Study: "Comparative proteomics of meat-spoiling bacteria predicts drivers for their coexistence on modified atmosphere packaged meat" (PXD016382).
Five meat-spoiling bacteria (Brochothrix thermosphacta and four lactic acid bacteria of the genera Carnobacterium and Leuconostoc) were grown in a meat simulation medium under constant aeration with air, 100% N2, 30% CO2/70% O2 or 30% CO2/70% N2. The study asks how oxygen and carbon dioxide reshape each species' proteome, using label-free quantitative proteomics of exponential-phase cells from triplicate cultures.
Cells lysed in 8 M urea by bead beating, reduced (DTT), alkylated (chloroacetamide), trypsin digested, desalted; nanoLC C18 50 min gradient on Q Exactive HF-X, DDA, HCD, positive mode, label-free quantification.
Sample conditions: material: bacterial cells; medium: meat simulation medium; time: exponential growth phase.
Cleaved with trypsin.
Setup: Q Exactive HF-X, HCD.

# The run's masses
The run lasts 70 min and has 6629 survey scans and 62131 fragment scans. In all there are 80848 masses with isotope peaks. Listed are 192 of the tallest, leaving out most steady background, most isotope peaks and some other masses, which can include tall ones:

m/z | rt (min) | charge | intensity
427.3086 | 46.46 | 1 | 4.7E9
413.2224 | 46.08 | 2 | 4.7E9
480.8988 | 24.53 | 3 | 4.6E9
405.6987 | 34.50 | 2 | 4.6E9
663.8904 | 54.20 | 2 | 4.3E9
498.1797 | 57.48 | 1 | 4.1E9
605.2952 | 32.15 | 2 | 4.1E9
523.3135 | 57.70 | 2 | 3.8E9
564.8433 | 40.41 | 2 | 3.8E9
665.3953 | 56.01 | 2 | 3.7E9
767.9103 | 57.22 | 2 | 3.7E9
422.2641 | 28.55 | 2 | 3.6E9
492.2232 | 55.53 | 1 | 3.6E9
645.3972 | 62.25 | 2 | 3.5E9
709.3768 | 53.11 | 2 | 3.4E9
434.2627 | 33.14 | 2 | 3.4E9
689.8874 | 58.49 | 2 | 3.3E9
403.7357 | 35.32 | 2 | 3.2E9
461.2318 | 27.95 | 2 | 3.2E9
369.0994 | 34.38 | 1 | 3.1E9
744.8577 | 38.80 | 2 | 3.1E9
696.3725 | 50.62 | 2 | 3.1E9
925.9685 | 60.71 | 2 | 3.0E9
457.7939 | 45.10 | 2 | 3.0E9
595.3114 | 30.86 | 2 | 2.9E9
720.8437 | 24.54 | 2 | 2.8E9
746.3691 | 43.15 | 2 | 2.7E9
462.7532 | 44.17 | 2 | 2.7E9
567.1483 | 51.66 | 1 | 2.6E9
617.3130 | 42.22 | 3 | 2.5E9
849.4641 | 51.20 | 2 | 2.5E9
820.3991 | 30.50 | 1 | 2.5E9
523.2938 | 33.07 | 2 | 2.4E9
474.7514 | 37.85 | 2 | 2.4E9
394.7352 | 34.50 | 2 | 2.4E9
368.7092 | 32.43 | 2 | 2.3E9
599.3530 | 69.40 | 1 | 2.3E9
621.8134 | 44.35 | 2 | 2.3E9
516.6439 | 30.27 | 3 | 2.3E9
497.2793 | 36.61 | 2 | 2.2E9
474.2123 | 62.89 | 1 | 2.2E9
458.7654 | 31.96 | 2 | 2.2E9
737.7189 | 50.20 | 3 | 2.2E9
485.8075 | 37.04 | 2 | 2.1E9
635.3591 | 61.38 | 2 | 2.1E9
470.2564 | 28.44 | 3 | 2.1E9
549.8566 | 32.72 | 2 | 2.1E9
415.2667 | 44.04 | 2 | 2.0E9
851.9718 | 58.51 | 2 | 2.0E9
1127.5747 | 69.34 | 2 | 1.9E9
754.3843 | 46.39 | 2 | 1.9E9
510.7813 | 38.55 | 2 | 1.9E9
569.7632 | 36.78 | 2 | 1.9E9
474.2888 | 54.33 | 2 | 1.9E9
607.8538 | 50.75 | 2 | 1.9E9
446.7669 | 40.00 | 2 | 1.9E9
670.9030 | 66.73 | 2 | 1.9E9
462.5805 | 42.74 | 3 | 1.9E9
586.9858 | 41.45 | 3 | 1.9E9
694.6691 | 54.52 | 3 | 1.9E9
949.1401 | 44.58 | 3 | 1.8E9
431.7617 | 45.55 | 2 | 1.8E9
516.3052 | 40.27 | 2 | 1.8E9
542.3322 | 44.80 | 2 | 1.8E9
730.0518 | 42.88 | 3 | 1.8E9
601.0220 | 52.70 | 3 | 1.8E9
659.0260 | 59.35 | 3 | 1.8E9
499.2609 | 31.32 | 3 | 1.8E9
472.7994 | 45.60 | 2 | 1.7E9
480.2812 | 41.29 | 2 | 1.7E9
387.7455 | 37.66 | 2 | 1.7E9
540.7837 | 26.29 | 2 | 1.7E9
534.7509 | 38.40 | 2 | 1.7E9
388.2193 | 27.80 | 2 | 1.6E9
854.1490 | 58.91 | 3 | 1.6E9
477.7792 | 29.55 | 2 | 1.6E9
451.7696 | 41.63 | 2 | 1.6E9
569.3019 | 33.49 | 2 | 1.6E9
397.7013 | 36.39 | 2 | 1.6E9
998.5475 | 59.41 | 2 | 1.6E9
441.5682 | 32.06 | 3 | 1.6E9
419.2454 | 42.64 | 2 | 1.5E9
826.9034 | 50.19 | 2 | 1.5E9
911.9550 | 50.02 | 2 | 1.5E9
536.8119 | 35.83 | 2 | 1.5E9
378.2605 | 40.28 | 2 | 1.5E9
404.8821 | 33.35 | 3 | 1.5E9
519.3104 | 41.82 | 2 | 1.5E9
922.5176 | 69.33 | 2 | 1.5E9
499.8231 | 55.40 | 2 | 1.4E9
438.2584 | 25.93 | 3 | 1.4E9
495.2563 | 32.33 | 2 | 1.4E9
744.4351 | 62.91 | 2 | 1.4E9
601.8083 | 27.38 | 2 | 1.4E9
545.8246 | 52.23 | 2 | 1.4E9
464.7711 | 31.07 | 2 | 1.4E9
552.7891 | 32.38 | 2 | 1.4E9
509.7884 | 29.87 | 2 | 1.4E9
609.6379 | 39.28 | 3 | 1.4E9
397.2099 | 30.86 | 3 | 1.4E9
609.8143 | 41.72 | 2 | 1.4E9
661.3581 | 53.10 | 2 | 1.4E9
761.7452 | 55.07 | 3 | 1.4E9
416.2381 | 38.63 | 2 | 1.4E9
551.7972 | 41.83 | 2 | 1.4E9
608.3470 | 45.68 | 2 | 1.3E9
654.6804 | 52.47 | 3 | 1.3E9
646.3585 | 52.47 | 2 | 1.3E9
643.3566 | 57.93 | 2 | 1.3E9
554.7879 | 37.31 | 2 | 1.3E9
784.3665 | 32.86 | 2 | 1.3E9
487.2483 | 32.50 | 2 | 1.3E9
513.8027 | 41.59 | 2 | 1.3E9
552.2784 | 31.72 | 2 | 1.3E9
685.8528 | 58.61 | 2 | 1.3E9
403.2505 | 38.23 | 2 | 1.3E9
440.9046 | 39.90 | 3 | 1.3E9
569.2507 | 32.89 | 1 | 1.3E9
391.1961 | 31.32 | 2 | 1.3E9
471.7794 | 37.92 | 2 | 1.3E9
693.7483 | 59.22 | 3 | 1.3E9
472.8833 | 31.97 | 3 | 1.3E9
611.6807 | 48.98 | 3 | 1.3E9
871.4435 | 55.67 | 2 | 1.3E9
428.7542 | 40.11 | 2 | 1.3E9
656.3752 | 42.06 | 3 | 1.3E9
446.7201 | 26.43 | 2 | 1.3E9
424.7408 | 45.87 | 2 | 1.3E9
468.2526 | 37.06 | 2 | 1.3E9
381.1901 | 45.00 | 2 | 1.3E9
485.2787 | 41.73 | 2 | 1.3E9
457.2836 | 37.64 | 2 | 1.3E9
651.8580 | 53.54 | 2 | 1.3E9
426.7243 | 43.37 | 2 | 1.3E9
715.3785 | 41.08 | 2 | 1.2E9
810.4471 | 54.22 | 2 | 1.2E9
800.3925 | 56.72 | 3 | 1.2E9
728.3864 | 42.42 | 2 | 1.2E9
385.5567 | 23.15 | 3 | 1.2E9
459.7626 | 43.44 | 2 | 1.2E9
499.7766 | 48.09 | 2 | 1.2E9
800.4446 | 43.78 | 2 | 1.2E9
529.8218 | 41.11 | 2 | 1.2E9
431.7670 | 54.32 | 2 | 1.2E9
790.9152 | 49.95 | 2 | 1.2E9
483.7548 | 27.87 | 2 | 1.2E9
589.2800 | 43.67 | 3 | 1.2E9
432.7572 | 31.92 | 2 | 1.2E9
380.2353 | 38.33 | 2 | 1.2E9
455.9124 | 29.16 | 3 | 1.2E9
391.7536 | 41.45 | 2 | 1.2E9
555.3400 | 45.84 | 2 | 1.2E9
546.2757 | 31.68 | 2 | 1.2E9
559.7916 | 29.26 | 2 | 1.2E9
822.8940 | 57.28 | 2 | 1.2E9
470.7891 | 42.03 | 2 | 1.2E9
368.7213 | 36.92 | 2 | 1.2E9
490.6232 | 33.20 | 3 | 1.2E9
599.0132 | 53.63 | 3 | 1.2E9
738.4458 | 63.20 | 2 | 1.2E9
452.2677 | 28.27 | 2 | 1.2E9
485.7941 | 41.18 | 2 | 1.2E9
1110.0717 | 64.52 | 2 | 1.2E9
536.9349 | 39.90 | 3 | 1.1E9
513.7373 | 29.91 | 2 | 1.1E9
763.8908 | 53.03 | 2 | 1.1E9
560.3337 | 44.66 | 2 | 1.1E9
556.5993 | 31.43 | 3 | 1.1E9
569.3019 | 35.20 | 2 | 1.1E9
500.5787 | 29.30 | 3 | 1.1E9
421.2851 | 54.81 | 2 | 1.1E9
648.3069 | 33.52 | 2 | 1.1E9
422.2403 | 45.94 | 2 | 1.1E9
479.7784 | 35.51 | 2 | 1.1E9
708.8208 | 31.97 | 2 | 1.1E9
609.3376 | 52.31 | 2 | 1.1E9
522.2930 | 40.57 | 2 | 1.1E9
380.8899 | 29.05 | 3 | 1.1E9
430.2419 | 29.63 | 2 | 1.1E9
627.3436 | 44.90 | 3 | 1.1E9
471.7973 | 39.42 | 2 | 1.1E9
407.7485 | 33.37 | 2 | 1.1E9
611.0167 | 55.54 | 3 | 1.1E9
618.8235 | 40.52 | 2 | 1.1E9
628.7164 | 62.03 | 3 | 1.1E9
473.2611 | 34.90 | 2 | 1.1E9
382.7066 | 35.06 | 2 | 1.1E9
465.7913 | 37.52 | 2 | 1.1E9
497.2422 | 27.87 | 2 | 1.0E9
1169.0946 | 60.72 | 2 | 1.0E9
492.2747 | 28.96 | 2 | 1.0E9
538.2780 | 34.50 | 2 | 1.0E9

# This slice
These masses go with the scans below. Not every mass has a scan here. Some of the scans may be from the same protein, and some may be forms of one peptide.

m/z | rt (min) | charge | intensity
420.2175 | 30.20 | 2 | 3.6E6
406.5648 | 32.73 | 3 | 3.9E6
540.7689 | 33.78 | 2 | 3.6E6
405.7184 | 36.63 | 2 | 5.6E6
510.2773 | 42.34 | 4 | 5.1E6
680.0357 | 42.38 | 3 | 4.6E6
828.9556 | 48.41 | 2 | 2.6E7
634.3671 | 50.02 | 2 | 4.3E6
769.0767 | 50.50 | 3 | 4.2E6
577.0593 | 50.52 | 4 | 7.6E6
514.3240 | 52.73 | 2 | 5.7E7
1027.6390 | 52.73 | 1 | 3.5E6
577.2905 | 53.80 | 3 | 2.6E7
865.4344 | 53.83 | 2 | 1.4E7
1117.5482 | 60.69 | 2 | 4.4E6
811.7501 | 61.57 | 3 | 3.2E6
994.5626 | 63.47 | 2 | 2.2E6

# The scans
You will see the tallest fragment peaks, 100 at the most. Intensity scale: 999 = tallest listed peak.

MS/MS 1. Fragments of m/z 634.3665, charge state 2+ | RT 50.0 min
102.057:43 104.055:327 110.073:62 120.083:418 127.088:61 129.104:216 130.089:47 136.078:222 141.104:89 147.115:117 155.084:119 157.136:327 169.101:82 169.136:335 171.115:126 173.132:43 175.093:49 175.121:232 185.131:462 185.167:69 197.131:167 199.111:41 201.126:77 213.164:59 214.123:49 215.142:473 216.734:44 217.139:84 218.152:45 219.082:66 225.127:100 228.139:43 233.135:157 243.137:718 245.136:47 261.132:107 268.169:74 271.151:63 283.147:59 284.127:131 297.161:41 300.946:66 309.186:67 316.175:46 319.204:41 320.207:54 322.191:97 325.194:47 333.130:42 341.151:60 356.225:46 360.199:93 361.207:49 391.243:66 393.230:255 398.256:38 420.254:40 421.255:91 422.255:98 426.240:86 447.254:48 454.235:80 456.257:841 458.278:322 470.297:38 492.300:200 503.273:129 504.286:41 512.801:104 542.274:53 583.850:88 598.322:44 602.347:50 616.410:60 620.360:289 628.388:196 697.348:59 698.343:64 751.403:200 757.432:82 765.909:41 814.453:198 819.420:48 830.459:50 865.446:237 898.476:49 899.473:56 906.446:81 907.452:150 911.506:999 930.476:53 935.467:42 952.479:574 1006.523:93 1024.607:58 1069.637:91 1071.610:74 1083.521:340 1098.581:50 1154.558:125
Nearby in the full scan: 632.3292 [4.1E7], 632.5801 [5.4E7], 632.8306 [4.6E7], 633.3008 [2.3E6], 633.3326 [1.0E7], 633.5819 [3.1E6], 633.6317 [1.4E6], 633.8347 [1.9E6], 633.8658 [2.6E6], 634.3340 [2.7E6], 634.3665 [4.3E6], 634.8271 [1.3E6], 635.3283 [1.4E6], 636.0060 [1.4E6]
Proposed sequence: ELLPGEGLPSVR selected as M+1
Match probability: 0.99
Close rivals: none close
Marked peaks: 175.121 = y1, 458.278 = y4, 628.388 = y6, 757.432 = y7, 814.453 = y8, 911.506 = y9, 456.257 = y9²⁺, 512.801 = y10²⁺, 243.137 = b2, 356.225 = b3, 447.254 = y9-H2O²⁺, 504.286 = y10-NH3²⁺, 225.127 = b2-H2O, 102.057 = a1, 215.142 = a2, 268.169 = internal-LPG, 284.127 = internal-PGE, 341.151 = internal-PGEG, 454.235 = internal-PGEGL

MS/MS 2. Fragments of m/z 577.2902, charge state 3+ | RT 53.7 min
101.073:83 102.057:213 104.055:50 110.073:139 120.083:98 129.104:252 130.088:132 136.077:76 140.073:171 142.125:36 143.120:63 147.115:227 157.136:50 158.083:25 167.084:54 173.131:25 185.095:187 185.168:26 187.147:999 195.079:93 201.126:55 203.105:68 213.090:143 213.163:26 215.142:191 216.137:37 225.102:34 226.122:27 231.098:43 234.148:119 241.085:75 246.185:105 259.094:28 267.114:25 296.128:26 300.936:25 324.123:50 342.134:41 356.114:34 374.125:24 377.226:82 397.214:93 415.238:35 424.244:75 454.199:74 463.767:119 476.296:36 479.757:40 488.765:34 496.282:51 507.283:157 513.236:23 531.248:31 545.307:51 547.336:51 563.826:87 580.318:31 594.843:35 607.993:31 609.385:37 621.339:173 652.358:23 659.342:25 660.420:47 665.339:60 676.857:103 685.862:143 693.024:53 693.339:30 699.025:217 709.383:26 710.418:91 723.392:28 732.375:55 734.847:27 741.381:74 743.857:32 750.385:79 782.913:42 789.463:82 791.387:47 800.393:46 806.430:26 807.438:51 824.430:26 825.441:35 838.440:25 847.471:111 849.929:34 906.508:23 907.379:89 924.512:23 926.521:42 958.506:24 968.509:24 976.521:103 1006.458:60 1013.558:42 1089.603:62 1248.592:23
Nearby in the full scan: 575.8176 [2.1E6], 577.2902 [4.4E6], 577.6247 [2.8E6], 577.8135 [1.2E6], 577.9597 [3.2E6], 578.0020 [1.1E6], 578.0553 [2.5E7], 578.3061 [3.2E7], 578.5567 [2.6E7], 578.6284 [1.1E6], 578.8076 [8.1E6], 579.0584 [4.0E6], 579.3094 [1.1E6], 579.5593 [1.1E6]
Proposed sequence: ETEEDLSHELAVMVK
Match probability: 0.99
Close rivals: none close
Marked peaks: 147.115 = y1, 246.185 = y2, 377.226 = y3, 476.296 = y4, 547.336 = y5, 660.420 = y6, 789.463 = y7, 926.521 = y8, 463.767 = y8²⁺, 1013.558 = y9, 507.283 = y9²⁺, 563.826 = y10²⁺, 621.339 = y11²⁺, 685.862 = y12²⁺, 750.385 = y13²⁺, 231.098 = b2, 129.104 = y1-H2O, 130.088 = y1-NH3, 676.857 = y12-H2O²⁺, 741.381 = y13-H2O²⁺, 213.090 = b2-H2O, 342.134 = b3-H2O, 102.057 = a1, 203.105 = a2, 356.114 = internal-EED-H2O, 374.125 = internal-EED, 104.055 = Imm-M, 110.073 = Imm-H

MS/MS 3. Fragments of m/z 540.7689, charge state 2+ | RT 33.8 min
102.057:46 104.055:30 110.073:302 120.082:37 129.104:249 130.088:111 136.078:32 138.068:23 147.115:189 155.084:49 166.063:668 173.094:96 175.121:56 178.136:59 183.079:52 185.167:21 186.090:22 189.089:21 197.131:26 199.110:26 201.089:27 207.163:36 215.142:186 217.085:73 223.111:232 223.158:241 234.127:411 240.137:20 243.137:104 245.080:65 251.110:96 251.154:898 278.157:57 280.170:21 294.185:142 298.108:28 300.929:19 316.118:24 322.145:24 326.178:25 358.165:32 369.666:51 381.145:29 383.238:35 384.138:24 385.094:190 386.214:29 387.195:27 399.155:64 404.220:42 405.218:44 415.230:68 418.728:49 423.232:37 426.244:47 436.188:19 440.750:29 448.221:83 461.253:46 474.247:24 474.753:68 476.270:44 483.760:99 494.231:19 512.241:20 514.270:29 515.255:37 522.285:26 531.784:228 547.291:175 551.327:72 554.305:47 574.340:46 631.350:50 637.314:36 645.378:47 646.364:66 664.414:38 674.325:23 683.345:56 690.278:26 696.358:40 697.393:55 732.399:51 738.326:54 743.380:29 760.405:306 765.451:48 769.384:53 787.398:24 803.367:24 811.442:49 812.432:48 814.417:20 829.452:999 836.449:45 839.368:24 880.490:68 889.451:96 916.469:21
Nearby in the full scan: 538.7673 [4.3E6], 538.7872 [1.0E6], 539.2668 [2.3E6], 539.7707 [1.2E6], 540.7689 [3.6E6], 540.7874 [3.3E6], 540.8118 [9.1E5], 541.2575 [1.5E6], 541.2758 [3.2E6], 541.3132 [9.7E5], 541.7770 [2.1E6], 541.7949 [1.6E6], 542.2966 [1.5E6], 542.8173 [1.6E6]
Proposed sequence: DEAKDMIMK
Match probability: 0.90
Close rivals: none close
Marked peaks: 147.115 = y1, 278.157 = y2, 522.285 = y4, 637.314 = y5, 836.449 = y7, 418.728 = y7²⁺, 245.080 = b2, 316.118 = b3, 803.367 = b7, 129.104 = y1-H2O, 130.088 = y1-NH3, 474.247 = y8-H2O²⁺, 298.108 = b3-H2O, 217.085 = a2, 102.057 = Imm-E, 104.055 = Imm-M
Likely co-fragmented peptide: EADTLKEFK (2+, m/z 540.79): 201.089 = b2, 294.185 = y2, 423.232 = y3, 551.327 = y4, 664.414 = y5, 787.398 = b7, 880.490 = y7

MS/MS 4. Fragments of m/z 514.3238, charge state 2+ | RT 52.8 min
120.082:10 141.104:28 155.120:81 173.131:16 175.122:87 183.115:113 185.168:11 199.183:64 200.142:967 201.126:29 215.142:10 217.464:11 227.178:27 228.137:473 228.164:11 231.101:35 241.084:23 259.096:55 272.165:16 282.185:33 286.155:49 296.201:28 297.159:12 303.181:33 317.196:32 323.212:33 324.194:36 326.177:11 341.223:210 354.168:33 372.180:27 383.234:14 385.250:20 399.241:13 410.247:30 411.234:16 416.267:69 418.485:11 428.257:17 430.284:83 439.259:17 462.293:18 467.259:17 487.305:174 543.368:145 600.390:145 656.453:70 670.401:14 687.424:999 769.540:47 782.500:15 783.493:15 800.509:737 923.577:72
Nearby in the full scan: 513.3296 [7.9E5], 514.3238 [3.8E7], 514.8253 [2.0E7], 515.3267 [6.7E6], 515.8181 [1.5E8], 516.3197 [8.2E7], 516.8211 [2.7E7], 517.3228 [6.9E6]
Proposed sequence: NLISLAIQR
Match probability: 0.99
Close rivals: none close
Marked peaks: 175.122 = y1, 303.181 = y2, 416.267 = y3, 487.305 = y4, 600.390 = y5, 687.424 = y6, 800.509 = y7, 228.137 = b2, 341.223 = b3, 428.257 = b4, 286.155 = y2-NH3, 399.241 = y3-NH3, 670.401 = y6-NH3, 782.500 = y7-H2O, 323.212 = b3-H2O, 324.194 = b3-NH3, 410.247 = b4-H2O, 411.234 = b4-NH3, 200.142 = a2, 173.131 = internal-IS-CO, 183.115 = internal-IS-H2O, 199.183 = internal-LI-CO, 201.126 = internal-IS, 227.178 = internal-LI, 272.165 = internal-SLA, 385.250 = internal-ISLA

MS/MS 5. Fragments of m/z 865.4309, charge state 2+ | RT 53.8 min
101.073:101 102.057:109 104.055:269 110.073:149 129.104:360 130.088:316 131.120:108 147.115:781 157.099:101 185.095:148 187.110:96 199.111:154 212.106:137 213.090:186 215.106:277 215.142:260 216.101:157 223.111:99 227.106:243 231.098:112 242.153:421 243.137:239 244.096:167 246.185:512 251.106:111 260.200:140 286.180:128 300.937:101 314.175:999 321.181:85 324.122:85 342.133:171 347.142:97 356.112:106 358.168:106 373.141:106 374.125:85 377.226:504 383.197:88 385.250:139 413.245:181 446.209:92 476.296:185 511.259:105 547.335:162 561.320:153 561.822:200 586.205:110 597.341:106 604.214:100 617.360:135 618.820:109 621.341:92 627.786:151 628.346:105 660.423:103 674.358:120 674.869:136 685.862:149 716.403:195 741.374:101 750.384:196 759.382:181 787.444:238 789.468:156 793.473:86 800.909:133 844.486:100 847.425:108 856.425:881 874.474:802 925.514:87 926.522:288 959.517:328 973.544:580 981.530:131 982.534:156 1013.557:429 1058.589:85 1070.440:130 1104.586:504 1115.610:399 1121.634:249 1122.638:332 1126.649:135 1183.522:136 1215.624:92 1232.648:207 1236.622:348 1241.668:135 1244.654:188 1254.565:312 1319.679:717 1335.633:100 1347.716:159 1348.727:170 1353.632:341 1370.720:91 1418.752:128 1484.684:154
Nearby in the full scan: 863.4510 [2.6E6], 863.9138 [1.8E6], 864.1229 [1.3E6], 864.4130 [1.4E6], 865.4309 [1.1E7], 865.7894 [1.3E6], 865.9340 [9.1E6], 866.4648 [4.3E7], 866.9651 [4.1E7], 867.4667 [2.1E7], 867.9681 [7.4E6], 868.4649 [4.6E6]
Same neutral mass as scan 2, at another charge and at about the same time. Recurring here: that scan's y5, y6, y7, y8, y9, y11²⁺, y12²⁺ and y13²⁺.
Proposed sequence: ETEEDLSHELAVMVK
Match probability: 0.99
Close rivals: none close
Marked peaks: 147.115 = y1, 246.185 = y2, 377.226 = y3, 476.296 = y4, 547.335 = y5, 660.423 = y6, 789.468 = y7, 926.522 = y8, 1013.557 = y9, 1126.649 = y10, 1241.668 = y11, 621.341 = y11²⁺, 1370.720 = y12, 685.862 = y12²⁺, 750.384 = y13²⁺, 800.909 = y14²⁺, 231.098 = b2, 604.214 = b5, 1070.440 = b9, 1183.522 = b10, 1254.565 = b11, 627.786 = b11²⁺, 1353.632 = b12, 1484.684 = b13, 129.104 = y1-H2O, 130.088 = y1-NH3, 741.374 = y13-H2O²⁺, 213.090 = b2-H2O, 342.133 = b3-H2O, 586.205 = b5-H2O, 1335.633 = b12-H2O, 102.057 = a1, 856.425 = precursor-H2O²⁺, 314.175 = internal-ELA, 356.112 = internal-EED-H2O, 358.168 = internal-EDL, 374.125 = internal-EED, 413.245 = internal-ELAV, 104.055 = Imm-M, 110.073 = Imm-H

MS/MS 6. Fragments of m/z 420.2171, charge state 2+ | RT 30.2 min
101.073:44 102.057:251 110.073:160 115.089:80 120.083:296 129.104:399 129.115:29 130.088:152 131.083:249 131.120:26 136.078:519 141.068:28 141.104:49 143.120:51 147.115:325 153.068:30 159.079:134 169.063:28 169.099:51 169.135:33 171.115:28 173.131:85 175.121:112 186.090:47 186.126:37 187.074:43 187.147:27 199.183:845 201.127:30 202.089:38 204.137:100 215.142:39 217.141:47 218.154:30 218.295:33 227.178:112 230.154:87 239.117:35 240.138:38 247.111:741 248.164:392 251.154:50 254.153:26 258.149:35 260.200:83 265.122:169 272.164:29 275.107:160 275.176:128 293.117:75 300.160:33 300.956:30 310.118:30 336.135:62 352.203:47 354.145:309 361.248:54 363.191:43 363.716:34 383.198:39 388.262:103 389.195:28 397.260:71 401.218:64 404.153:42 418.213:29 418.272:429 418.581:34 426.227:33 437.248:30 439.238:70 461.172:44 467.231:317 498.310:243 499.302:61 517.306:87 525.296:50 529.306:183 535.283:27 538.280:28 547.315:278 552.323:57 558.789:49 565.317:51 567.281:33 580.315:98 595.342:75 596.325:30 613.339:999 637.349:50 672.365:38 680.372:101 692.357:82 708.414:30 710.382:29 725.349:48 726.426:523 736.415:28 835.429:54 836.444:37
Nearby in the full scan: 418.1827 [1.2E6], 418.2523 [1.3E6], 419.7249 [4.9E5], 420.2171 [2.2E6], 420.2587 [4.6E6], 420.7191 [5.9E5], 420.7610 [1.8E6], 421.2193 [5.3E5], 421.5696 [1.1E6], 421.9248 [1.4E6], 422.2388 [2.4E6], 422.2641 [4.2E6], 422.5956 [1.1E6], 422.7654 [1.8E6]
Proposed sequence: EYEGLTK
Match probability: 0.98
Close rivals: none close
Marked peaks: 147.115 = y1, 248.164 = y2, 361.248 = y3, 418.272 = y4, 547.315 = y5, 710.382 = y6, 293.117 = b2, 129.104 = y1-H2O, 130.088 = y1-NH3, 230.154 = y2-H2O, 201.127 = y4-NH3²⁺, 529.306 = y5-H2O, 275.107 = b2-H2O, 404.153 = b3-H2O, 461.172 = b4-H2O, 102.057 = a1, 265.122 = a2, 254.153 = internal-GLT-H2O, 272.164 = internal-GLT, 300.160 = internal-EGL, 136.078 = Imm-Y

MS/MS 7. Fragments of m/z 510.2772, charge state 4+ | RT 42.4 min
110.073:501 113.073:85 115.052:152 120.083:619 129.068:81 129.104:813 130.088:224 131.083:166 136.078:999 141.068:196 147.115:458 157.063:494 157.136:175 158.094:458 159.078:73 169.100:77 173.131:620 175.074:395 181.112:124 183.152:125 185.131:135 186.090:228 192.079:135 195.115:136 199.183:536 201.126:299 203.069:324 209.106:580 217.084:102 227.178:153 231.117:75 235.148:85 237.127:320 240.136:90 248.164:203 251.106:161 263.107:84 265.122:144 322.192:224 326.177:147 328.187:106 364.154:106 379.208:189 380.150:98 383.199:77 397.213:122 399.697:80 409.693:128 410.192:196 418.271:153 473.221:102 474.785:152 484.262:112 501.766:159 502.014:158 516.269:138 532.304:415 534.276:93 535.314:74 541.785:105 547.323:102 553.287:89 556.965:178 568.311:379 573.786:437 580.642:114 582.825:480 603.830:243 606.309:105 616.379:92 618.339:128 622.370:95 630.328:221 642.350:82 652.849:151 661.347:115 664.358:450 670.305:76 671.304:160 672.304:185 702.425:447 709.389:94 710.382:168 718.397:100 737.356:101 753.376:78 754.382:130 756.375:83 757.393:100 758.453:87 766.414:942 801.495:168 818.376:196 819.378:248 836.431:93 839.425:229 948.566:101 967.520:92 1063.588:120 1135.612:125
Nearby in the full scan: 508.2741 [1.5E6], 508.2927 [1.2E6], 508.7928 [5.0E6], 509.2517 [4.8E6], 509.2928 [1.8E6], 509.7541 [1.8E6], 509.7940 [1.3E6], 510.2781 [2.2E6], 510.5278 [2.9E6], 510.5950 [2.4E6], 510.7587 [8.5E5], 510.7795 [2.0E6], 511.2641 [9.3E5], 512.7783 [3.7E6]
Compared with scan 6, the neutral mass is about 1198.66 Da heavier. Recurring here: that scan's y1, y2, y4 and y6.
Proposed sequence: NALAHPLDAPAKEYEGLTK
Match probability: 0.99
Close rivals: none close
Marked peaks: 147.115 = y1, 248.164 = y2, 418.271 = y4, 710.382 = y6, 839.425 = y7, 967.520 = y8, 484.262 = y8²⁺, 1135.612 = y10, 568.311 = y10²⁺, 379.208 = y10³⁺, 603.830 = y11²⁺, 661.347 = y12²⁺, 766.414 = y14²⁺, 556.965 = y15³⁺, 580.642 = y16³⁺, 618.339 = y17³⁺, 186.090 = b2, 129.104 = y1-H2O, 130.088 = y1-NH3, 201.126 = y4-NH3²⁺, 158.094 = a2, 240.136 = internal-APA, 322.192 = internal-LAH, 326.177 = internal-PLD, 397.213 = internal-PLDA, 110.073 = Imm-H, 136.078 = Imm-Y

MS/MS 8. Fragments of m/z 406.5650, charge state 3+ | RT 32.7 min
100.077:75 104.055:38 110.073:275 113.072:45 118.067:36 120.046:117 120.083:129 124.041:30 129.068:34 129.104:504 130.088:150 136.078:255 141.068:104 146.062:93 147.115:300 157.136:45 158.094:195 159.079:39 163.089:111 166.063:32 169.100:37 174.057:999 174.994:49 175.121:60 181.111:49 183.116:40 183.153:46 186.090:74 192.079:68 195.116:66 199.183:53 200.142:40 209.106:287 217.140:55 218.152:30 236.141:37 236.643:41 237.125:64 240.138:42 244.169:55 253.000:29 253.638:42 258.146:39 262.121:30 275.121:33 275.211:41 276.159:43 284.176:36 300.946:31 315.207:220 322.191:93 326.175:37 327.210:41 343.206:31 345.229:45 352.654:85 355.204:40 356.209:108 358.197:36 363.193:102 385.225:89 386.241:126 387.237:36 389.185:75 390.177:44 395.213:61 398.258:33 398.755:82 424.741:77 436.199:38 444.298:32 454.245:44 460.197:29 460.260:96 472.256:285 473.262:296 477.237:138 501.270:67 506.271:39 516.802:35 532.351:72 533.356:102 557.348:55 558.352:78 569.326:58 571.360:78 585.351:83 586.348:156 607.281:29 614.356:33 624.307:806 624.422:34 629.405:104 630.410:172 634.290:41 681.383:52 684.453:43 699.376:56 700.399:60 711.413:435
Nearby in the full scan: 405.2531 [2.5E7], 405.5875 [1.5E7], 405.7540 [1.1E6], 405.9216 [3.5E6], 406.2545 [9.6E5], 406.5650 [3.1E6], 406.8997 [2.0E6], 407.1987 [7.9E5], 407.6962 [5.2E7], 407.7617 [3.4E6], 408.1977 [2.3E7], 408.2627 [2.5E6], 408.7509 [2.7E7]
Against scan 7, this peptide measures about 820.41 Da lighter. The peaks in common include that scan's b2 and y1. Shifted by that mass, divided by the ion's charge: that scan's y10 to 315.207 (y3 here), y14²⁺ to 356.209 (y7²⁺ here).
Proposed sequence: NALAHPLDAPAK
Match probability: 0.99
Close rivals: none close
Marked peaks: 147.115 = y1, 218.152 = y2, 315.207 = y3, 386.241 = y4, 501.270 = y5, 614.356 = y6, 711.413 = y7, 356.209 = y7²⁺, 424.741 = y8²⁺, 460.260 = y9²⁺, 516.802 = y10²⁺, 186.090 = b2, 129.104 = y1-H2O, 130.088 = y1-NH3, 200.142 = y2-H2O, 158.094 = a2, 240.138 = internal-APA, 322.191 = internal-LAH, 326.175 = internal-PLD, 110.073 = Imm-H

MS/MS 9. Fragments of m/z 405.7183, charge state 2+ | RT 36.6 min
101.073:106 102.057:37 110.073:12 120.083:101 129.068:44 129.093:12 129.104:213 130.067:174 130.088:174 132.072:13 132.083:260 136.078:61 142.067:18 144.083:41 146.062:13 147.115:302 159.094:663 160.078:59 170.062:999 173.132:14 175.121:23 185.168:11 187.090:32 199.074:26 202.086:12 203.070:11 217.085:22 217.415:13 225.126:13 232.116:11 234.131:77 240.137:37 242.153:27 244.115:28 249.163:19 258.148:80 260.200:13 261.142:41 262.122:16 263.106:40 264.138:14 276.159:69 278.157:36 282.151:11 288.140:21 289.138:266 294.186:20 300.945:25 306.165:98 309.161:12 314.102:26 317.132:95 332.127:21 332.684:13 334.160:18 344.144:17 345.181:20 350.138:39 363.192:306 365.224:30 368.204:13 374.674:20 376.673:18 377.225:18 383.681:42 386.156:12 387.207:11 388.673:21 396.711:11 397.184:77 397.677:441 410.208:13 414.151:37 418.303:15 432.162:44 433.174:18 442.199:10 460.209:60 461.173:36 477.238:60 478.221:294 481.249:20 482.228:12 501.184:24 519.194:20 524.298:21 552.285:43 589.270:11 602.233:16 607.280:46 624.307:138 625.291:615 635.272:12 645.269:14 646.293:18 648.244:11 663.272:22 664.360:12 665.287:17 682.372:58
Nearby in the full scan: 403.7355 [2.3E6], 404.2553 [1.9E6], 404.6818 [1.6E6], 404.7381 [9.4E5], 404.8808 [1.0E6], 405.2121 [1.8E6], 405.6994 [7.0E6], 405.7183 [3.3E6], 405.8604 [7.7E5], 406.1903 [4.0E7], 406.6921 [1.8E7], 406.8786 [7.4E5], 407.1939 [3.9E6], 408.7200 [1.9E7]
Proposed sequence: GAGTFVMK
Match probability: 0.90
Close rivals: none close
Marked peaks: 147.115 = y1, 278.157 = y2, 377.225 = y3, 524.298 = y4, 682.372 = y6, 129.068 = b2, 129.104 = y1-H2O, 130.088 = y1-NH3, 664.360 = y6-H2O, 332.684 = y6-H2O²⁺, 368.204 = y7-H2O²⁺, 101.073 = a2, 396.711 = precursor-H2O²⁺, 120.083 = Imm-F

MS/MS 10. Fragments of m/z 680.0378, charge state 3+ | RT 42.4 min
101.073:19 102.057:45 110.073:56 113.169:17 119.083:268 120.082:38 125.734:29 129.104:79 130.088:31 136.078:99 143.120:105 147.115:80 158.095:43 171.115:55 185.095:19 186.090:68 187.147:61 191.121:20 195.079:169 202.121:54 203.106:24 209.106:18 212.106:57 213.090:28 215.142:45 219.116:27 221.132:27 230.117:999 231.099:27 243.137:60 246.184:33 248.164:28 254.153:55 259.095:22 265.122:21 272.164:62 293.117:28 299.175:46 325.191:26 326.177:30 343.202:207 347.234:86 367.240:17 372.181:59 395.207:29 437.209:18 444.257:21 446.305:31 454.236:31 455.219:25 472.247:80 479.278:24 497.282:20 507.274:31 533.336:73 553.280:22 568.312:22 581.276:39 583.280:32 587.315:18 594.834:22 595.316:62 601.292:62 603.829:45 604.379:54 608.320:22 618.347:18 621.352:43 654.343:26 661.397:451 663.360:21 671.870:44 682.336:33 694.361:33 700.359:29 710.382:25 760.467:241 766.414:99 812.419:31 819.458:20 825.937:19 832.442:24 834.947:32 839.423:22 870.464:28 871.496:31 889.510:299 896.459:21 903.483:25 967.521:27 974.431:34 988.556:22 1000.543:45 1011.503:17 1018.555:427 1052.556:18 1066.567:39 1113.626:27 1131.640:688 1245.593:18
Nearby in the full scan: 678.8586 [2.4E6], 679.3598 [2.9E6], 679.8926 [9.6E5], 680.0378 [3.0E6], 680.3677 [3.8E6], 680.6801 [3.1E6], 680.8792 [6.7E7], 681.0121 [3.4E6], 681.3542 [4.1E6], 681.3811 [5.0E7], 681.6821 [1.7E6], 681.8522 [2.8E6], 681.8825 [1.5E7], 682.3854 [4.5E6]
The same neutral mass as scan 7, at another charge and at about the same time. The peaks in common include scan 7's y1, y2, y6, y7, y8, y10²⁺, y11²⁺ and y14²⁺.
Proposed sequence: NALAHPLDAPAKEYEGLTK
Match probability: 0.90
Close rivals: none close
Marked peaks: 147.115 = y1, 248.164 = y2, 710.382 = y6, 839.423 = y7, 967.521 = y8, 568.312 = y10²⁺, 603.829 = y11²⁺, 766.414 = y14²⁺, 834.947 = y15²⁺, 870.464 = y16²⁺, 186.090 = b2, 299.175 = b3, 507.274 = b5, 832.442 = b8, 903.483 = b9, 1000.543 = b10, 129.104 = y1-H2O, 130.088 = y1-NH3, 595.316 = y11-NH3²⁺, 825.937 = y15-H2O²⁺, 158.095 = a2, 479.278 = a5, 102.057 = Imm-E, 110.073 = Imm-H, 136.078 = Imm-Y

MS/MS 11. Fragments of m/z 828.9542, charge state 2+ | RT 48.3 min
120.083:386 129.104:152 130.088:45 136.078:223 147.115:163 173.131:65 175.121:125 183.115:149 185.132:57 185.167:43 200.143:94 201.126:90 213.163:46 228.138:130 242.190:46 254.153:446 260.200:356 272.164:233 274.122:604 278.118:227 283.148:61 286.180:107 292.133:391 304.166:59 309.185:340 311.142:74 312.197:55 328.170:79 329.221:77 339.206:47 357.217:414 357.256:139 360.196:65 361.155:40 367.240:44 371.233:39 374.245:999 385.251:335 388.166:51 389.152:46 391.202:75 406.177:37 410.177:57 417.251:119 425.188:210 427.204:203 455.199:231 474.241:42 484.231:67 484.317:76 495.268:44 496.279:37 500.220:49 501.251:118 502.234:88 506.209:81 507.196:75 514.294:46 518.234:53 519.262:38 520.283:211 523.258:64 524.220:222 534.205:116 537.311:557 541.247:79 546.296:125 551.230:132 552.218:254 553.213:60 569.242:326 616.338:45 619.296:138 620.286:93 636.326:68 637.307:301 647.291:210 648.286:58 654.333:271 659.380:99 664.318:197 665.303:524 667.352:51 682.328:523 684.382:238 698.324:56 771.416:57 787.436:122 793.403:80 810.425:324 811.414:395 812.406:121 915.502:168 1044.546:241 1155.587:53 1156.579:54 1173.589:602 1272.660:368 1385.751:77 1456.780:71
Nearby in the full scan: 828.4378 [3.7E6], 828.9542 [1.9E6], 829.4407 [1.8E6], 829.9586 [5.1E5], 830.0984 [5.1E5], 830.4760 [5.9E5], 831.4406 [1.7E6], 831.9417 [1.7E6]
Proposed sequence: VTALVEEQQLELER
Match probability: 0.99
Close rivals: none close
Marked peaks: 175.121 = y1, 304.166 = y2, 417.251 = y3, 546.296 = y4, 659.380 = y5, 787.436 = y6, 915.502 = y7, 1044.546 = y8, 1173.589 = y9, 1272.660 = y10, 1385.751 = y11, 1456.780 = y12, 201.126 = b2, 272.164 = b3, 385.251 = b4, 484.317 = b5, 1155.587 = y9-H2O, 183.115 = b2-H2O, 254.153 = b3-H2O, 367.240 = b4-H2O, 173.131 = a2, 357.256 = a4, 286.180 = internal-TAL

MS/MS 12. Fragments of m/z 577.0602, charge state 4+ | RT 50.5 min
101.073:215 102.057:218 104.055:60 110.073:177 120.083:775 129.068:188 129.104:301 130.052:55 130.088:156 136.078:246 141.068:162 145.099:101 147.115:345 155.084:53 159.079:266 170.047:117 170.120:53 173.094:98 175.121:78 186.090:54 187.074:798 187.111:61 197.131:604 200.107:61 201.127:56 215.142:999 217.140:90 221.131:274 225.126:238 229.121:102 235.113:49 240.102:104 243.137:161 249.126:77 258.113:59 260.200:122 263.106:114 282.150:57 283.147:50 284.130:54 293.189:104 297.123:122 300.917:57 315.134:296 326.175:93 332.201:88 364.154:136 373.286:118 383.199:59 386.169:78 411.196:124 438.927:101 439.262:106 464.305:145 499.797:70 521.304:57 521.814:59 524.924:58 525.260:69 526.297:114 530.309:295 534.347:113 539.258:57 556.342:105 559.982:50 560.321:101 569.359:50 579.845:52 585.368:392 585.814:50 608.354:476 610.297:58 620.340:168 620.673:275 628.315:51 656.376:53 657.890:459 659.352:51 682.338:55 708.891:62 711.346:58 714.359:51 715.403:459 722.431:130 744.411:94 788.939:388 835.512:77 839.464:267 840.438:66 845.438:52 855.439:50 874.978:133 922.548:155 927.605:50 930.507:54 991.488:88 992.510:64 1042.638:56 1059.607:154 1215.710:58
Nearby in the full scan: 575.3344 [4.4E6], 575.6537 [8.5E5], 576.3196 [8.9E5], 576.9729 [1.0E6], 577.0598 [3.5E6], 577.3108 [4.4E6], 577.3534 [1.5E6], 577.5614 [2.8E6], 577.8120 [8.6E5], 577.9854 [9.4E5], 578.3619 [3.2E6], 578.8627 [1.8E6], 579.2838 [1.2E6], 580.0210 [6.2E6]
Proposed sequence: EIGEQATFDVGVHSLHPDLIK
Match probability: 0.99
Close rivals: none close
Marked peaks: 147.115 = y1, 260.200 = y2, 373.286 = y3, 585.368 = y5, 293.189 = y5²⁺, 722.431 = y6, 835.512 = y7, 922.548 = y8, 1059.607 = y9, 530.309 = y9²⁺, 579.845 = y10²⁺, 1215.710 = y11, 608.354 = y11²⁺, 657.890 = y12²⁺, 438.927 = y12³⁺, 715.403 = y13²⁺, 788.939 = y14²⁺, 526.297 = y14³⁺, 839.464 = y15²⁺, 559.982 = y15³⁺, 874.978 = y16²⁺, 243.137 = b2, 129.104 = y1-H2O, 130.088 = y1-NH3, 521.304 = y9-H2O²⁺, 930.507 = y17-NH3²⁺, 225.126 = b2-H2O, 282.150 = b3-H2O, 411.196 = b4-H2O, 539.258 = b5-H2O, 610.297 = b6-H2O, 711.346 = b7-H2O, 102.057 = a1, 215.142 = a2, 145.099 = internal-AT-CO, 155.084 = internal-AT-H2O, 159.079 = internal-GE-CO, 173.094 = internal-AT, 187.074 = internal-GE, 200.107 = internal-QA, 201.127 = internal-SL, 221.131 = internal-TF-CO, 229.121 = internal-DL, 235.113 = internal-FD-CO, 240.102 = internal-EQ-H2O, 249.126 = internal-TF, 258.113 = internal-EQ, 263.106 = internal-FD, 297.123 = internal-GEQ-H2O, 315.134 = internal-GEQ, 326.175 = internal-PDL, 364.154 = internal-TFD, 386.169 = internal-GEQA, 439.262 = internal-PDLI, 101.073 = Imm-Q, 110.073 = Imm-H, 120.083 = Imm-F

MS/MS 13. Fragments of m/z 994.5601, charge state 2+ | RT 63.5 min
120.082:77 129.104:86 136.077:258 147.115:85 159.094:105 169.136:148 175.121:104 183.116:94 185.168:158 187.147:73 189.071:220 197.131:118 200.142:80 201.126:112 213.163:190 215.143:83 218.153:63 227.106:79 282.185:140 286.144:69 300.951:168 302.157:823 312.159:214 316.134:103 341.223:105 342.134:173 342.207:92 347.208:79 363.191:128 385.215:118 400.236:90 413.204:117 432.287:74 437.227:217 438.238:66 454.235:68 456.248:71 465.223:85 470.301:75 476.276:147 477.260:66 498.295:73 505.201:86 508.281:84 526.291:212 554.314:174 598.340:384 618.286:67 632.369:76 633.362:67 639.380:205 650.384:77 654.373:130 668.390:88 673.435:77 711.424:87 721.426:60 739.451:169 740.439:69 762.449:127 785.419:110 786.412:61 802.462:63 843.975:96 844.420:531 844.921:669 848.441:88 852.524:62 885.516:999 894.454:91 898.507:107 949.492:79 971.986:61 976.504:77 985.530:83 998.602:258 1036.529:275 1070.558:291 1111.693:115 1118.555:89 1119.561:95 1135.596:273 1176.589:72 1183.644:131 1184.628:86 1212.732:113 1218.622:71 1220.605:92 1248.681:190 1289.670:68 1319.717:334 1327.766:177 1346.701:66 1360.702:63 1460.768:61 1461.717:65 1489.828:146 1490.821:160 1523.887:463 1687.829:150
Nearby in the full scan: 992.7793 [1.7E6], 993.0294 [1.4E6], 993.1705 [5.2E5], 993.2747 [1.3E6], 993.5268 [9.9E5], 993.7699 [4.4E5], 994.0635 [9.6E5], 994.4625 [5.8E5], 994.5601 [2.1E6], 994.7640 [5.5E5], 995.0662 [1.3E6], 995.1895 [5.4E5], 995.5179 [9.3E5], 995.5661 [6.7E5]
Proposed sequence: MGLYPVDTLIPDQITLAK
Match probability: 0.99
Close rivals: none close
Marked peaks: 147.115 = y1, 218.153 = y2, 432.287 = y4, 673.435 = y6, 885.516 = y8, 998.602 = y9, 1111.693 = y10, 1212.732 = y11, 1327.766 = y12, 1523.887 = y14, 762.449 = y14²⁺, 843.975 = y15²⁺, 189.071 = b2, 302.157 = b3, 465.223 = b4, 129.104 = y1-H2O, 200.142 = y2-H2O, 201.126 = y2-NH3, 437.227 = a4, 312.159 = internal-PVD, 454.235 = internal-IPDQ, 526.291 = internal-PVDTL, 639.380 = internal-PVDTLI, 136.077 = Imm-Y

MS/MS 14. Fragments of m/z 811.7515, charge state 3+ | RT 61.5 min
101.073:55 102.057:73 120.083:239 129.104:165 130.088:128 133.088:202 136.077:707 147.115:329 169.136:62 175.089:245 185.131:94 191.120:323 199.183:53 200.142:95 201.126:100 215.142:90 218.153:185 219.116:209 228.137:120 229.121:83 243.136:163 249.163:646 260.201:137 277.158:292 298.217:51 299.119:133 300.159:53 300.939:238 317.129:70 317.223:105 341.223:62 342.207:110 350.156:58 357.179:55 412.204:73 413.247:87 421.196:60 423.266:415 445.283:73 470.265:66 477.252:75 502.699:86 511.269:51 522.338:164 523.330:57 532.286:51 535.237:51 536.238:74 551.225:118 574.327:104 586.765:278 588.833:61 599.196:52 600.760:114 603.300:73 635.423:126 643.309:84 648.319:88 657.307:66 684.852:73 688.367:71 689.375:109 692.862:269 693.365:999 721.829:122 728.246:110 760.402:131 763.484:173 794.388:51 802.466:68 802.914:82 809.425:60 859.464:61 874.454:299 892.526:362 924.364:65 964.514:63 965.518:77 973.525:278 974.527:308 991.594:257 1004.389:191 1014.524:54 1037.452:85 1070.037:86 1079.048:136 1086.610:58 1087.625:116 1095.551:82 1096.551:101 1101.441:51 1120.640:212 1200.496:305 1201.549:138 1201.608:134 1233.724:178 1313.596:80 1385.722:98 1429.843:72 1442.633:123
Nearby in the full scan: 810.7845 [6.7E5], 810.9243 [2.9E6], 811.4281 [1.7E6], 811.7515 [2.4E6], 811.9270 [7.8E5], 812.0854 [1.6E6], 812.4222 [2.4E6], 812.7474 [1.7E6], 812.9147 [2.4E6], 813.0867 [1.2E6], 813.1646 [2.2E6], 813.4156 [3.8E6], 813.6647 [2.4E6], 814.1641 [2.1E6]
Proposed sequence: YLEC[Carbamidomethyl]GEHDPVLEVEQLVYLK
Match probability: 0.99
Close rivals: none close
Marked peaks: 147.115 = y1, 260.201 = y2, 423.266 = y3, 522.338 = y4, 635.423 = y5, 763.484 = y6, 892.526 = y7, 991.594 = y8, 1120.640 = y9, 1233.724 = y10, 1429.843 = y12, 1014.524 = y17²⁺, 1079.048 = y18²⁺, 277.158 = b2, 1004.389 = b8, 502.699 = b8²⁺, 1101.441 = b9, 551.225 = b9²⁺, 600.760 = b10²⁺, 1313.596 = b11, 657.307 = b11²⁺, 1442.633 = b12, 721.829 = b12²⁺, 129.104 = y1-H2O, 130.088 = y1-NH3, 1070.037 = y18-H2O²⁺, 249.163 = a2, 341.223 = internal-QLV, 357.179 = internal-VEQ, 470.265 = internal-VEQL, 101.073 = Imm-Q, 102.057 = Imm-E, 136.077 = Imm-Y
Likely co-fragmented peptide: IDLAIMYLPDESIK (2+, m/z 810.94): 229.121 = b2, 342.207 = b3, 413.247 = b4, 964.514 = y8, 1095.551 = y9

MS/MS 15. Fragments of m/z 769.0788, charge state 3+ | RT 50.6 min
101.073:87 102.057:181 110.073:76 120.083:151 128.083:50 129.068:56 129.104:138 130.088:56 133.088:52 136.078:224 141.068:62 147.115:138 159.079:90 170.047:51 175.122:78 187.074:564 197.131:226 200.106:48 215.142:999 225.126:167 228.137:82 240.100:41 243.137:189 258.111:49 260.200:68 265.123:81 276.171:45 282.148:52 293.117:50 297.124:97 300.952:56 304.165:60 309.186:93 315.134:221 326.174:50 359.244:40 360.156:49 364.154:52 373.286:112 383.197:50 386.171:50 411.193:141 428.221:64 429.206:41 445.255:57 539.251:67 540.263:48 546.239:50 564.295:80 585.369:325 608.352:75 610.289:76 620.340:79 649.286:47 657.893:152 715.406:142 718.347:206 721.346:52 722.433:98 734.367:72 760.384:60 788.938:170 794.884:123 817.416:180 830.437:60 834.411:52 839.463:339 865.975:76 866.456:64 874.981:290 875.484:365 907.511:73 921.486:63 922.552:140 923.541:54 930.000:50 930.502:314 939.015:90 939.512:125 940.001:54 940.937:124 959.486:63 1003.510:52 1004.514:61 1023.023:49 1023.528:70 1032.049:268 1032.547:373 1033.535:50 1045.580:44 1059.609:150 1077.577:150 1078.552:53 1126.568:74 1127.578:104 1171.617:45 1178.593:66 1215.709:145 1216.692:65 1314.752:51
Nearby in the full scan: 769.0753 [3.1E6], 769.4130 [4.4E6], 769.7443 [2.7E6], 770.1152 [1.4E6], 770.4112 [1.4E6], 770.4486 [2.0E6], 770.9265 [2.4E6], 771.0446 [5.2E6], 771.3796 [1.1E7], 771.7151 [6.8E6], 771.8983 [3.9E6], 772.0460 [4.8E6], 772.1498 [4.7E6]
The same neutral mass as scan 12, at another charge and at about the same time. Recurring here: that scan's y9, y11, y11²⁺, y12²⁺, y13²⁺, y14²⁺, y15²⁺ and y16²⁺.
Proposed sequence: EIGEQATFDVGVHSLHPDLIK
Match probability: 0.99
Close rivals: none close
Marked peaks: 147.115 = y1, 260.200 = y2, 373.286 = y3, 585.369 = y5, 722.433 = y6, 922.552 = y8, 1059.609 = y9, 1215.709 = y11, 608.352 = y11²⁺, 1314.752 = y12, 657.893 = y12²⁺, 715.406 = y13²⁺, 788.938 = y14²⁺, 839.463 = y15²⁺, 874.981 = y16²⁺, 939.015 = y17²⁺, 1032.049 = y19²⁺, 243.137 = b2, 429.206 = b4, 129.104 = y1-H2O, 130.088 = y1-NH3, 865.975 = y16-H2O²⁺, 866.456 = y16-NH3²⁺, 930.000 = y17-H2O²⁺, 930.502 = y17-NH3²⁺, 1023.023 = y19-H2O²⁺, 1023.528 = y19-NH3²⁺, 225.126 = b2-H2O, 282.148 = b3-H2O, 411.193 = b4-H2O, 539.251 = b5-H2O, 610.289 = b6-H2O, 102.057 = a1, 215.142 = a2, 159.079 = internal-GE-CO, 187.074 = internal-GE, 200.106 = internal-QA, 240.100 = internal-EQ-H2O, 258.111 = internal-EQ, 297.124 = internal-GEQ-H2O, 315.134 = internal-GEQ, 326.174 = internal-PDL, 364.154 = internal-TFD, 386.171 = internal-GEQA, 428.221 = internal-IGEQ, 101.073 = Imm-Q, 110.073 = Imm-H, 120.083 = Imm-F, 875.484 = y16²⁺+i, 939.512 = y17²⁺+i, 1032.547 = y19²⁺+i
Likely co-fragmented peptide: SGNTTFIVGIEDER (2+, m/z 769.38): 175.122 = y1, 304.165 = y2, 360.156 = b4, 718.347 = y6, 817.416 = y7, 1077.577 = y9

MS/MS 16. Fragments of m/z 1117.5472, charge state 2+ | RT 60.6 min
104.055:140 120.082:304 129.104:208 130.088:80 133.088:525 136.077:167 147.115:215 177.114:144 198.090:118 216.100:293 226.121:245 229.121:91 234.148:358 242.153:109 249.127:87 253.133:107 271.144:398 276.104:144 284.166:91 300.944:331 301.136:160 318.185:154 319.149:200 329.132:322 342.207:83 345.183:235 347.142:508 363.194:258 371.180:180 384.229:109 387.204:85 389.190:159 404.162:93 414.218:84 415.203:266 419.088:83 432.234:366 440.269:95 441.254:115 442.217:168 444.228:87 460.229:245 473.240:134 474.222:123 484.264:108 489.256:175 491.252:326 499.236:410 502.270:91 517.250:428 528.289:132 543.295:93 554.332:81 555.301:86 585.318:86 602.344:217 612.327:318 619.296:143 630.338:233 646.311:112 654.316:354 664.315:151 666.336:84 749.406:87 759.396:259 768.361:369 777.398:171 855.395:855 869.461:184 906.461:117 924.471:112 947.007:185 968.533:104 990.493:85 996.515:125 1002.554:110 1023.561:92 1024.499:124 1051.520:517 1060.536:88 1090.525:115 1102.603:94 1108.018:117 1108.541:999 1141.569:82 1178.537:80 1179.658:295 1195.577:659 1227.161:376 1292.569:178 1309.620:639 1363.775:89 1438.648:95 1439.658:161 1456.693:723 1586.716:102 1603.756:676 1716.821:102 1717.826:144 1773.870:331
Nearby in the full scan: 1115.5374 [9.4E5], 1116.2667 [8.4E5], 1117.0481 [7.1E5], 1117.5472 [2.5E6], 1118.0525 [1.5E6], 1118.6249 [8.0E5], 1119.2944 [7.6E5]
Proposed sequence: no peptide assigned

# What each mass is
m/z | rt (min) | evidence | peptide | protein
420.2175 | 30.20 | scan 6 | EYEGLTK | GntR family transcriptional regulator (A0AAW9JU21)
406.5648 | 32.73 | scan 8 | NALAHPLDAPAK | GntR family transcriptional regulator (A0AAW9JU21)
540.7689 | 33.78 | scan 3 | DEAKDMIMK | rny
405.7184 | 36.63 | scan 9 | GAGTFVMK | GntR family transcriptional regulator (A0AAW9JU21)
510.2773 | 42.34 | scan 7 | NALAHPLDAPAKEYEGLTK | GntR family transcriptional regulator (A0AAW9JU21)
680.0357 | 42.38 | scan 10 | NALAHPLDAPAKEYEGLTK | GntR family transcriptional regulator (A0AAW9JU21)
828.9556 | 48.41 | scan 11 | VTALVEEQQLELER | rny
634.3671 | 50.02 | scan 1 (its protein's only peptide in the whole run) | ELLPGEGLPSVR selected as M+1 | GntR family transcriptional regulator (A0AAW9K368) (rests on one peptide)
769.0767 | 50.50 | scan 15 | EIGEQATFDVGVHSLHPDLIK | rny
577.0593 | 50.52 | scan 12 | EIGEQATFDVGVHSLHPDLIK | rny
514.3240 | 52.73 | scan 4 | NLISLAIQR | rny
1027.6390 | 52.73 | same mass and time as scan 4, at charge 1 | NLISLAIQR | rny
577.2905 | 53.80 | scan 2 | ETEEDLSHELAVMVK | rny
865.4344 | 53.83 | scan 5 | ETEEDLSHELAVMVK | rny
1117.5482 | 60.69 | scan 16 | unassigned | -
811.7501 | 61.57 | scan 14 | YLEC[Carbamidomethyl]GEHDPVLEVEQLVYLK | GntR family transcriptional regulator (A0AAW9JU21)
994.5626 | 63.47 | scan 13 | MGLYPVDTLIPDQITLAK | GntR family transcriptional regulator (A0AAW9JU21)

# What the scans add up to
- Scans 2, 3, 4, 5, 11, 12 and 15: 5 peptides of Ribonuclease Y (rny, A0AAW9JNU4). These scans cover residues 131-144, 151-174, 190-198 and 299-319 of its 518 residues.
- Scans 6, 7, 8, 9, 10, 13 and 14: 6 peptides of GntR family transcriptional regulator (RAK27_00780, A0AAW9JU21). These scans cover residues 17-34, 61-87 and 191-210 of its 238 residues.